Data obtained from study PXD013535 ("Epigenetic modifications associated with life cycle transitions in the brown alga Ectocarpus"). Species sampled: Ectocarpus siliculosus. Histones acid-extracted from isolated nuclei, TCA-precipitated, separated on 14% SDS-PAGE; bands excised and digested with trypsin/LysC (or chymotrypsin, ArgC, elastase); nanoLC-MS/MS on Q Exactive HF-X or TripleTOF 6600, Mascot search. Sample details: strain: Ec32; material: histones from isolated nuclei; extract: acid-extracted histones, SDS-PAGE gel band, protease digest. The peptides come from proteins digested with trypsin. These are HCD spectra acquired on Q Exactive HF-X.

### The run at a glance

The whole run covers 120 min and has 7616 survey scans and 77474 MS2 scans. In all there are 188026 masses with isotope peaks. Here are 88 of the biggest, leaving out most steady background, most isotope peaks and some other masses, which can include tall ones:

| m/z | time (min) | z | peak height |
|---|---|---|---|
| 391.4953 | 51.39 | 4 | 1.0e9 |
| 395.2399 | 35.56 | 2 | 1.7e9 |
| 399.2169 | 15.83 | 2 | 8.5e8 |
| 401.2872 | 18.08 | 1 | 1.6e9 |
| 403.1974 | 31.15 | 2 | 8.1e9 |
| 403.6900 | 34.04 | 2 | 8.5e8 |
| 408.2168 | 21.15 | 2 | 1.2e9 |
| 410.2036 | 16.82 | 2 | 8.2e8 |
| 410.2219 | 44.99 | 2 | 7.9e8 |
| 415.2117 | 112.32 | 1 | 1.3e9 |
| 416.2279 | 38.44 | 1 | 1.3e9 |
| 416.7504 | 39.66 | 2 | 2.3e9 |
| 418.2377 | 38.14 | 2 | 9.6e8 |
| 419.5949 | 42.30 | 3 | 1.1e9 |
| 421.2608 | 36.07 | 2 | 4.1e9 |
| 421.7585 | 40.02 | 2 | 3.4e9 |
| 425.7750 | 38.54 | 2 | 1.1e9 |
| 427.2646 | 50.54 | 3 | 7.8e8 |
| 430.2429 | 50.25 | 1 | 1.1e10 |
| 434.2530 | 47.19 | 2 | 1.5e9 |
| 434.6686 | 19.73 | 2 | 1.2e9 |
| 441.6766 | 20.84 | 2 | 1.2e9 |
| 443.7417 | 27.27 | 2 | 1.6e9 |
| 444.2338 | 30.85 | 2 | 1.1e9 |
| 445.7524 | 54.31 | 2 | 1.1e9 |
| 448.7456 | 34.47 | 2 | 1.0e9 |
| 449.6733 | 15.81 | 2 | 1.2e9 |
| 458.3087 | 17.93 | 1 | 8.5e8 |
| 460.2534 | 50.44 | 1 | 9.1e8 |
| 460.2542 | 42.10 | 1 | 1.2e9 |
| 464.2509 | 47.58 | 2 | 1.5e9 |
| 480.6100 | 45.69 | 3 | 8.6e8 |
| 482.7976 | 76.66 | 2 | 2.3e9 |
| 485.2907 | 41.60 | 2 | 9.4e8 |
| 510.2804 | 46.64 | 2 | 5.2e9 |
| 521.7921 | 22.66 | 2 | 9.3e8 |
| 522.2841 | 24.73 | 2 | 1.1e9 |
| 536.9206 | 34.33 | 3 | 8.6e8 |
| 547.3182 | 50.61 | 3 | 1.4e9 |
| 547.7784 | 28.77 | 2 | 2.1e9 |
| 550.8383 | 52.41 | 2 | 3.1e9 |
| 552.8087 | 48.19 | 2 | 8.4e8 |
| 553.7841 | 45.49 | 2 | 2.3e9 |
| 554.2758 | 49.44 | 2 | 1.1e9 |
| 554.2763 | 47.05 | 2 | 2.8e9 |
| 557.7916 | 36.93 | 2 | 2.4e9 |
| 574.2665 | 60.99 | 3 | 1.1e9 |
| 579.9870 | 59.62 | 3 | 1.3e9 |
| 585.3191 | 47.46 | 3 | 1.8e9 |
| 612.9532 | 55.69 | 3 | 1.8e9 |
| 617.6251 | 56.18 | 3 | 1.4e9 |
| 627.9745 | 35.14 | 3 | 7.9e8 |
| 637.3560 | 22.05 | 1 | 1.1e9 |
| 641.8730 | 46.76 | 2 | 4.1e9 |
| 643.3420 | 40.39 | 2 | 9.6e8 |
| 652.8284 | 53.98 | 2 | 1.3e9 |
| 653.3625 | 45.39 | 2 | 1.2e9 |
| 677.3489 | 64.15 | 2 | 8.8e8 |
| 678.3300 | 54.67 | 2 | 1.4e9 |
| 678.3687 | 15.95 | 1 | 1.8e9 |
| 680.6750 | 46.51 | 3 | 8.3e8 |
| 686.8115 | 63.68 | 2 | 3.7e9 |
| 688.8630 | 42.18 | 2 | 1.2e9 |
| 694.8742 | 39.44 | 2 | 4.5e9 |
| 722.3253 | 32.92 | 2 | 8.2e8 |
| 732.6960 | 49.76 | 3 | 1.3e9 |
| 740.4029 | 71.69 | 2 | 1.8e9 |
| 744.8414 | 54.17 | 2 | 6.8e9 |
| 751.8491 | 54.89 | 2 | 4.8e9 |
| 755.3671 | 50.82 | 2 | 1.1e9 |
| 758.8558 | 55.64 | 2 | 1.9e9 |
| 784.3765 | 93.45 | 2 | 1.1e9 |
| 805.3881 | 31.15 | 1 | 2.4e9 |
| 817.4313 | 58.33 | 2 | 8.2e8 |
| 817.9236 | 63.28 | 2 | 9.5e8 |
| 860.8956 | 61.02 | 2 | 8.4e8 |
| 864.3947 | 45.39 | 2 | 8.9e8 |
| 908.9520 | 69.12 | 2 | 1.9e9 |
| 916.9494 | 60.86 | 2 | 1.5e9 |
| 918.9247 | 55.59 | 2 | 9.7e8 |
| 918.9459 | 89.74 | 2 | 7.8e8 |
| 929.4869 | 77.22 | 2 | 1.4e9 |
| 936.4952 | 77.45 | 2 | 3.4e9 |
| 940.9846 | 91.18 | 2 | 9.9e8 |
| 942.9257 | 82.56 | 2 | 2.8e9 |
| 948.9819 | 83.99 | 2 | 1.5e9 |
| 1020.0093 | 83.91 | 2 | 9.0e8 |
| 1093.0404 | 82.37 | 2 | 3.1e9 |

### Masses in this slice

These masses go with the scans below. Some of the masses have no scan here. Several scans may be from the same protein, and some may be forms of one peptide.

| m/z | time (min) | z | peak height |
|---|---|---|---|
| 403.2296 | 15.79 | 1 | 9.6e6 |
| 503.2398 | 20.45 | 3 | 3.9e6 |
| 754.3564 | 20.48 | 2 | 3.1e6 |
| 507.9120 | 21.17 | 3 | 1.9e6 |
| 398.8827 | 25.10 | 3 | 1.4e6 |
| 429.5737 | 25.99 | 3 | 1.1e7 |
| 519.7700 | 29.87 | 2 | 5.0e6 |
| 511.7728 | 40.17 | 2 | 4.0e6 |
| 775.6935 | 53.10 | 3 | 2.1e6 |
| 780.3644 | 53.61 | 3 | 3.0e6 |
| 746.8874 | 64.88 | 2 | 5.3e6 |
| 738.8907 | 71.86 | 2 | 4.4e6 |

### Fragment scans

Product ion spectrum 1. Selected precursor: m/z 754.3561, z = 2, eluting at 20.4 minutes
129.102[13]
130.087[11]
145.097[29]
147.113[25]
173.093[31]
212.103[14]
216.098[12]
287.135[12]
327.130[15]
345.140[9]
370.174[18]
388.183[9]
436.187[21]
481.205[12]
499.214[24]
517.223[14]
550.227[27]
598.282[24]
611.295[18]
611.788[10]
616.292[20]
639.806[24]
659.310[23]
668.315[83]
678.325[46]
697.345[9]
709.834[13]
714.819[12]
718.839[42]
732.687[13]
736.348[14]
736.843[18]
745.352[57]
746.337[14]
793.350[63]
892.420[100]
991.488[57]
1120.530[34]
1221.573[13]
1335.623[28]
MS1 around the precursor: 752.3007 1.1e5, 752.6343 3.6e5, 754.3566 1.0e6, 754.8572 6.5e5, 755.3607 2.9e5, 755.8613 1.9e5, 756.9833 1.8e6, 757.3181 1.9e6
Explained peaks: 129.102 y1-H2O, 130.087 y1-NH3, 145.097 a2, 147.113 y1, 173.093 b2, 212.103 b3-H2O, 216.098 internal TGG, 287.135 b4, 345.140 internal GGTE, 370.174 b5-H2O, 388.183 b5, 436.187 y3, 499.214 b6-H2O, 517.223 b6, 550.227 y4, 598.282 b7-H2O, 611.295 y10++, 616.292 b7, 639.806 y11++, 659.310 y12-H2O++, 668.315 y12++, 678.325 y5, 697.345 b8-H2O, 709.834 y13-H2O++, 718.839 y13++, 745.352 parent-H2O++, 793.350 y6, 892.420 y7, 991.488 y8, 1120.530 y9, 1221.573 y10, 1335.623 y12
Candidate sequences:
* ATGGTEVVDKNC(cam)EK 99%
From: proteasome endopeptidase complex (Esi_0232_0007, D7FSE0)

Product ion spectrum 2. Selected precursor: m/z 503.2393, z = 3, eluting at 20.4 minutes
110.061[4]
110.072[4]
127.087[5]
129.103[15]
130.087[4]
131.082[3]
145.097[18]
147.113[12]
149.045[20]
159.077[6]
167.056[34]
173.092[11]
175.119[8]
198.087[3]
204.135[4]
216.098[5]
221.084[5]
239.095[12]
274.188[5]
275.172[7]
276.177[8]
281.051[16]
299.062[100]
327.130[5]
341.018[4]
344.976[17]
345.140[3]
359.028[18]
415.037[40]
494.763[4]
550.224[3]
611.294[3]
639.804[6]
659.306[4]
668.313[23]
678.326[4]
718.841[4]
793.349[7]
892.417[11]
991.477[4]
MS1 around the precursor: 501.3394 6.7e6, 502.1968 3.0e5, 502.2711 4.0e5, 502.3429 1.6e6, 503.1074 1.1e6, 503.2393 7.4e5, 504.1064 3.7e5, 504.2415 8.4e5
The same neutral mass as scan 1, at another charge and at about the same time. The peaks in common include that scan's y5, y6, y7, y8, y10++, y11++, y12++ and y13++.
Explained peaks: 129.103 y1-H2O, 130.087 y1-NH3, 145.097 a2, 147.113 y1, 173.092 b2, 198.087 internal TGG-H2O, 216.098 internal TGG, 345.140 internal GGTE, 550.224 y4, 611.294 y10++, 639.804 y11++, 659.306 y12-H2O++, 668.313 y12++, 678.326 y5, 718.841 y13++, 793.349 y6, 892.417 y7, 991.477 y8
Candidate sequences:
* ATGGTEVVDKNC(cam)EK 99%
From: proteasome endopeptidase complex (Esi_0232_0007, D7FSE0)

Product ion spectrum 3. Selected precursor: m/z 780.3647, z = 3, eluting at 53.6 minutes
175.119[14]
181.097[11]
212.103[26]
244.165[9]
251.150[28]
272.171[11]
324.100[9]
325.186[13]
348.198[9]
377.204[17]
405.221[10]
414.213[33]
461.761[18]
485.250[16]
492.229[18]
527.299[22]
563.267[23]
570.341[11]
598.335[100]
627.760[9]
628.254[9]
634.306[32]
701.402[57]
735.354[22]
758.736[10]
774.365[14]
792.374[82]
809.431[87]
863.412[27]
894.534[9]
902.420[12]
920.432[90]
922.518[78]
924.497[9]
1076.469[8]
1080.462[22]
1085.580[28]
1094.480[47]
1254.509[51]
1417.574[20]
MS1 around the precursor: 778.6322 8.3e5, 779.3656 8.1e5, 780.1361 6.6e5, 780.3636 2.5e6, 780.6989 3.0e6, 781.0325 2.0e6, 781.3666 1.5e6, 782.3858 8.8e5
Explained peaks: 212.103 internal PN, 251.150 b2, 324.100 internal YC(cam), 325.186 internal PNI, 348.198 b6++, 377.204 y3, 405.221 b7++, 414.213 b3, 461.761 b8++, 485.250 internal HYLA, 492.229 y4, 527.299 b4, 563.267 y5, 570.341 a5, 598.335 b5, 627.760 y12++, 634.306 y6, 735.354 y7, 774.365 b13++, 792.374 y8, 809.431 b7, 863.412 y9, 902.420 y10-H2O, 920.432 y10, 922.518 b8, 1076.469 y11-H2O, 1085.580 b9, 1094.480 y11, 1254.509 y12, 1417.574 y13
Candidate sequences:
* IHYLAPNIYC(cam)C(pam)GAGTAADTEK 90%
From: proteasome endopeptidase complex (Esi_0232_0007, D7FSE0)

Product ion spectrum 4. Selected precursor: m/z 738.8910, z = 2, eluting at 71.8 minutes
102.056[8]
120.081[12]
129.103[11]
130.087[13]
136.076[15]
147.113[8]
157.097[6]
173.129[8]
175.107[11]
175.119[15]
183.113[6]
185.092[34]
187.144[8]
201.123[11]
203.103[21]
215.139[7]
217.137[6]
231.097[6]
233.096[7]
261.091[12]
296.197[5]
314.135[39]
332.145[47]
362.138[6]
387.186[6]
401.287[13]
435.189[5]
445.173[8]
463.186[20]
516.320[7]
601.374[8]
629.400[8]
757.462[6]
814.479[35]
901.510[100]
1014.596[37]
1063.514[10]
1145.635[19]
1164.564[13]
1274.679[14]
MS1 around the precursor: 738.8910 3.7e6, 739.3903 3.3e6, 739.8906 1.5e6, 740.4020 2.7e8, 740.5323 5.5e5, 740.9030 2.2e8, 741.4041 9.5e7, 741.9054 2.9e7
Explained peaks: 102.056 imm E, 173.129 internal IS-CO, 175.107 a2, 175.119 y1, 183.113 internal IS-H2O, 185.092 b2-H2O, 201.123 internal IS, 203.103 b2, 231.097 internal TE, 233.096 internal EM-CO, 261.091 internal EM, 314.135 b3-H2O, 332.145 b3, 362.138 internal TEM, 401.287 y3, 435.189 a4, 445.173 b4-H2O, 463.186 b4, 516.320 y4, 629.400 y5, 757.462 y6, 814.479 y7, 901.510 y8, 1014.596 y9, 1145.635 y10, 1274.679 y11
Candidate sequences:
* TTEMISGQLDLLR 99%
From: proteasome endopeptidase complex (Esi_0232_0007, D7FSE0)

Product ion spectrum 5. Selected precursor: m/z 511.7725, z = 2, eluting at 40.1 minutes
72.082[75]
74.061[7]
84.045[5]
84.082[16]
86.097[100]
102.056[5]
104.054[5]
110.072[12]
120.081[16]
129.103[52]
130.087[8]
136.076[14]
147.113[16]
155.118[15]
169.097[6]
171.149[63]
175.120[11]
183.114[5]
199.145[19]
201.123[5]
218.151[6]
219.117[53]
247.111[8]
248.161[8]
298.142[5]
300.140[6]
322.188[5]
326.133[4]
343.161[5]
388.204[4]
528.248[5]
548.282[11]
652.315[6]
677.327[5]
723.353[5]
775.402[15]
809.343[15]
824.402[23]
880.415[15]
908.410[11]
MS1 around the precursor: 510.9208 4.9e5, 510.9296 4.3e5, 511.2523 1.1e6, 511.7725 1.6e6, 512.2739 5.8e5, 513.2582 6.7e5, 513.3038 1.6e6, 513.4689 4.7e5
Explained peaks: 72.082 imm V, 74.061 imm T, 84.082 imm K-NH3, 86.097 imm L/I, 104.054 imm M, 129.103 y1-H2O, 130.087 y1-NH3, 147.113 y1, 171.149 a2, 183.114 internal VT-H2O, 199.145 b2, 201.123 internal VT, 652.315 y5, 723.353 y6, 824.402 y7
Candidate sequences:
* VVTAC(cam)TMLK 99%
From: proteasome endopeptidase complex (Esi_0232_0007, D7FSE0)

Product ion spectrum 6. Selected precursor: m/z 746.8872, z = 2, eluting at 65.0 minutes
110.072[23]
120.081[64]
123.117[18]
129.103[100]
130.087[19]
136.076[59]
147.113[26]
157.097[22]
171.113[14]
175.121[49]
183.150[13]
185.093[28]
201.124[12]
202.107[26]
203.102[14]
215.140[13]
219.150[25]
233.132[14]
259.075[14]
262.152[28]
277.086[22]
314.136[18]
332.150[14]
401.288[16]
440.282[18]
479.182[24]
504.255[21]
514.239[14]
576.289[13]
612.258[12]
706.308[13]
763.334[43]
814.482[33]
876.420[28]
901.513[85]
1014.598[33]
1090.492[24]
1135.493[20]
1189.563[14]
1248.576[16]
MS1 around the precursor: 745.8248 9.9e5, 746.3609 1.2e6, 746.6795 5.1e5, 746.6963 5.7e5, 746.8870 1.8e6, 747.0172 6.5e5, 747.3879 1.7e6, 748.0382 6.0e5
Against scan 4, this peptide measures about 15.99 Da heavier. Shared peaks include that scan's b2, b3, y1, y3, y7, y8 and y9. Moved by the same mass: that scan's b4 to 479.182.
Explained peaks: 175.121 y1, 185.093 b2-H2O, 203.102 b2, 314.136 b3-H2O, 332.150 b3, 401.288 y3, 479.182 b4, 814.482 y7, 901.513 y8, 1014.598 y9
Candidate sequences:
* TTEM(ox)ISGQLDLLR 99%
From: proteasome endopeptidase complex (Esi_0232_0007, D7FSE0)

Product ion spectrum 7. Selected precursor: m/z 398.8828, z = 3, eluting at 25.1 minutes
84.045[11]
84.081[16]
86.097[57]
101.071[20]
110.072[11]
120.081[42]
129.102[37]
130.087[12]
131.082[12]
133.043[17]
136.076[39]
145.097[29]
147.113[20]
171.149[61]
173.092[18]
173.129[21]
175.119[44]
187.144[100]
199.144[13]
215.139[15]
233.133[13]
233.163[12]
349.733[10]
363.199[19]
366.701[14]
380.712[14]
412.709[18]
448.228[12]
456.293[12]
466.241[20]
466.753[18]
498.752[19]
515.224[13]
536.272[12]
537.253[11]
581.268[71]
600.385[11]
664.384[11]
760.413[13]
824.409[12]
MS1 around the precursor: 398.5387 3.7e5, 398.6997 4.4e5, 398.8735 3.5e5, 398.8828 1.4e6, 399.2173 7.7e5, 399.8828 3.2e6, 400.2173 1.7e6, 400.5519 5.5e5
Explained peaks: 84.081 imm K-NH3, 86.097 imm L/I, 133.043 imm C(cam), 171.149 a2, 175.119 y1, 199.144 b2, 380.712 y6-CH4SO++, 412.709 y6++, 448.228 y7++, 466.753 y8-CH4SO++, 498.752 y8++, 600.385 y5-CH4SO, 664.384 y5, 760.413 y6-CH4SO, 824.409 y6
Candidate sequences:
* VVTAC(cam)TM(ox)LKR 99%
From: proteasome endopeptidase complex (Esi_0232_0007, D7FSE0)

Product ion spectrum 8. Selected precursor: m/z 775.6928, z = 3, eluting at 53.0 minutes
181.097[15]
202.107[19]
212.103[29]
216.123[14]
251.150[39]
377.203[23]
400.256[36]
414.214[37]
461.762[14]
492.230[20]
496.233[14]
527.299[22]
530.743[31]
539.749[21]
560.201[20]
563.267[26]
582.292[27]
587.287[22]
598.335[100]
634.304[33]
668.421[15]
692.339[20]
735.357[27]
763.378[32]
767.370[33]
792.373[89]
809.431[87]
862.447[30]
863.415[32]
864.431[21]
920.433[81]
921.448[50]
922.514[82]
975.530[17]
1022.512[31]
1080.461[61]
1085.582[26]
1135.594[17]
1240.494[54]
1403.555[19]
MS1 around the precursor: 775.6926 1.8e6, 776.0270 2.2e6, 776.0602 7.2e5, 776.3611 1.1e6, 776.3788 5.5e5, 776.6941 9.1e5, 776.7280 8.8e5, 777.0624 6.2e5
Against scan 3, the neutral mass is about 14.02 Da lighter. Recurring here: scan 3's y3, y4, y5, y6, y7, y8, y9 and y10. Moved by the same mass: that scan's y11 to 1080.461, y12 to 1240.494, y13 to 1403.555.
Explained peaks: 212.103 internal PN, 251.150 b2, 377.203 y3, 414.214 b3, 461.762 b8++, 492.230 y4, 527.299 b4, 563.267 y5, 598.335 b5, 634.304 y6, 735.357 y7, 792.373 y8, 809.431 b7, 863.415 y9, 920.433 y10, 922.514 b8, 1080.461 y11, 1085.582 b9, 1240.494 y12, 1403.555 y13
Candidate sequences:
* IHYLAPNIYC(cam)C(cam)GAGTAADTEK 99%
From: proteasome endopeptidase complex (Esi_0232_0007, D7FSE0)
Probably co-isolated: HLGHHYVM(ox)SLLTGYTEAPVGK (3+, m/z 776.06): 400.256 y4, 582.292 b5, 1022.512 y10, 1135.594 y11

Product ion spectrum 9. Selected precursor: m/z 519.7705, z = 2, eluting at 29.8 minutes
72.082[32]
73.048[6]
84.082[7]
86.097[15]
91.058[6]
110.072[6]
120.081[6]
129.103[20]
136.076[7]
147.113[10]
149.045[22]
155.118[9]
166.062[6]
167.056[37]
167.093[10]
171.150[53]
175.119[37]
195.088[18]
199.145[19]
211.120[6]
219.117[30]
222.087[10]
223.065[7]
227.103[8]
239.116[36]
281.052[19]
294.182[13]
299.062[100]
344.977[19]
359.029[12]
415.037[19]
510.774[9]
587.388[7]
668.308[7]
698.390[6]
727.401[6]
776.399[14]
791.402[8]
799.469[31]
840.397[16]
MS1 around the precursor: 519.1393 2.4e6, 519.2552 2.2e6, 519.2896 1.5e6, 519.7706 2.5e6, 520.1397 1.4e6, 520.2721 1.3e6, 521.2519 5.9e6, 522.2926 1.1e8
Relative to scan 5, the neutral mass is about 16.00 Da heavier. The peaks in common include scan 5's b2 and y1. Shifted by that mass: scan 5's y5 to 668.308, y7 to 840.397.
Explained peaks: 72.082 imm V, 84.082 imm K-NH3, 86.097 imm L/I, 129.103 y1-H2O, 147.113 y1, 171.150 a2, 199.145 b2, 510.774 parent-H2O++, 668.308 y5, 776.399 y7-CH4SO, 840.397 y7
Candidate sequences:
* VVTAC(cam)TM(ox)LK 90%
From: proteasome endopeptidase complex (Esi_0232_0007, D7FSE0)

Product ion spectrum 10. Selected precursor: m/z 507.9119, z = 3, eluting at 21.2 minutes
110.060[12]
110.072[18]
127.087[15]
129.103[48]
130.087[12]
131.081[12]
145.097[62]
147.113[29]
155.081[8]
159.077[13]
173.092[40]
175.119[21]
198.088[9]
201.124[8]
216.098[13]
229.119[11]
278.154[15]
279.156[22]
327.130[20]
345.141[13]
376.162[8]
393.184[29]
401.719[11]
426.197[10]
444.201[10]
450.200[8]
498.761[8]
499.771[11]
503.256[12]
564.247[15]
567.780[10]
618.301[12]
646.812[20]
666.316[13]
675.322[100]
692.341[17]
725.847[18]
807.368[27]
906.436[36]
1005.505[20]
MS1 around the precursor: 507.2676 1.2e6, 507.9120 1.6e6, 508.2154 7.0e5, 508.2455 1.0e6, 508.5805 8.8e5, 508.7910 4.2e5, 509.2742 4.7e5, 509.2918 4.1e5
Compared with scan 1, this peptide measures about 14.02 Da heavier. Recurring here: scan 1's b2 and y1. Shifted by that mass: that scan's y3 to 450.200, y4 to 564.247, y5 to 692.341, y6 to 807.368, y7 to 906.436.
Explained peaks: 129.103 y1-H2O, 130.087 y1-NH3, 131.081 internal TG-CO, 145.097 a2, 147.113 y1, 155.081 b2-H2O, 159.077 internal TG, 173.092 b2, 198.088 internal TGG-H2O, 201.124 internal EV-CO, 216.098 internal TGG, 229.119 internal EV, 345.141 internal GGTE, 450.200 y3, 503.256 y8++, 564.247 y4, 567.780 y9++, 618.301 y10++, 646.812 y11++, 666.316 y12-H2O++, 675.322 y12++, 692.341 y5, 725.847 y13++, 807.368 y6, 906.436 y7, 1005.505 y8
Candidate sequences:
* ATGGTEVVDKNC(pam)EK 75%
From: proteasome endopeptidase complex (Esi_0232_0007, D7FSE0), if the peptide is right

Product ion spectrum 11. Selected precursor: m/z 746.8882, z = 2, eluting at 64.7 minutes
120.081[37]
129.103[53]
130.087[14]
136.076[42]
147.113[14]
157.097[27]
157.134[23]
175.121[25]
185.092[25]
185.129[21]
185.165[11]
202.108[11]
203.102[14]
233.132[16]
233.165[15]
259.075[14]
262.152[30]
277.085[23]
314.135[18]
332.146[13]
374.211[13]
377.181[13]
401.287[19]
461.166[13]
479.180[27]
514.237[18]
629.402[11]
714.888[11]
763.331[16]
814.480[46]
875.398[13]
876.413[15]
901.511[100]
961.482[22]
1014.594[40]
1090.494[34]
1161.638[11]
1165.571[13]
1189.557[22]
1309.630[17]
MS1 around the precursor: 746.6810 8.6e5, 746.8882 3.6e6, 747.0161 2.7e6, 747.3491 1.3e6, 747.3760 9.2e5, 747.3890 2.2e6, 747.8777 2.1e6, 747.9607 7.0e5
The same precursor as scan 6 and at about the same time. Shared peaks include that scan's b2, b3, b4, y1, y3, y7, y8 and y9.
Explained peaks: 175.121 y1, 185.092 b2-H2O, 203.102 b2, 314.135 b3-H2O, 332.146 b3, 401.287 y3, 461.166 b4-H2O, 479.180 b4, 629.402 y5, 714.888 parent-CH4SO++, 814.480 y7, 901.511 y8, 1014.594 y9, 1161.638 y10
Candidate sequences:
* TTEM(ox)ISGQLDLLR 99%
From: proteasome endopeptidase complex (Esi_0232_0007, D7FSE0)
Probably co-isolated: GVLGYEDSEVVSQDFVHDSR (3+, m/z 746.68): 157.097 b2, 262.152 y2, 377.181 y3, 514.237 y4, 875.398 y7, 1090.494 y9, 1189.557 y10

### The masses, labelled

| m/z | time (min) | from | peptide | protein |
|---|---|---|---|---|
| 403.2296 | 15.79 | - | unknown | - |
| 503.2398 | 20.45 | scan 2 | ATGGTEVVDKNC(cam)EK | proteasome endopeptidase complex (D7FSE0) |
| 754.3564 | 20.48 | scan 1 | ATGGTEVVDKNC(cam)EK | proteasome endopeptidase complex (D7FSE0) |
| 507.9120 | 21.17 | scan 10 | ATGGTEVVDKNC(pam)EK (uncertain) | proteasome endopeptidase complex (D7FSE0), if the peptide is right |
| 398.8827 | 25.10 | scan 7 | VVTAC(cam)TM(ox)LKR | proteasome endopeptidase complex (D7FSE0) |
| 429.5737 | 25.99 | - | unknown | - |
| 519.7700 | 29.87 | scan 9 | VVTAC(cam)TM(ox)LK | proteasome endopeptidase complex (D7FSE0) |
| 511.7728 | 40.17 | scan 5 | VVTAC(cam)TMLK | proteasome endopeptidase complex (D7FSE0) |
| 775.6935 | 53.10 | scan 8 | IHYLAPNIYC(cam)C(cam)GAGTAADTEK | proteasome endopeptidase complex (D7FSE0) |
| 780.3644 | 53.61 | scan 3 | IHYLAPNIYC(cam)C(pam)GAGTAADTEK | proteasome endopeptidase complex (D7FSE0) |
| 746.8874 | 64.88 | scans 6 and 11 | TTEM(ox)ISGQLDLLR | proteasome endopeptidase complex (D7FSE0) |
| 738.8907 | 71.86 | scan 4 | TTEMISGQLDLLR | proteasome endopeptidase complex (D7FSE0) |

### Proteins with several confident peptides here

- Scans 1, 2, 3, 4, 5, 6, 7, 8, 9 and 11: 5 peptides of proteasome endopeptidase complex (Esi_0232_0007, D7FSE0). These scans cover residues 86-133 and 142-151 of its 307 residues. Scan 10 may belong here too.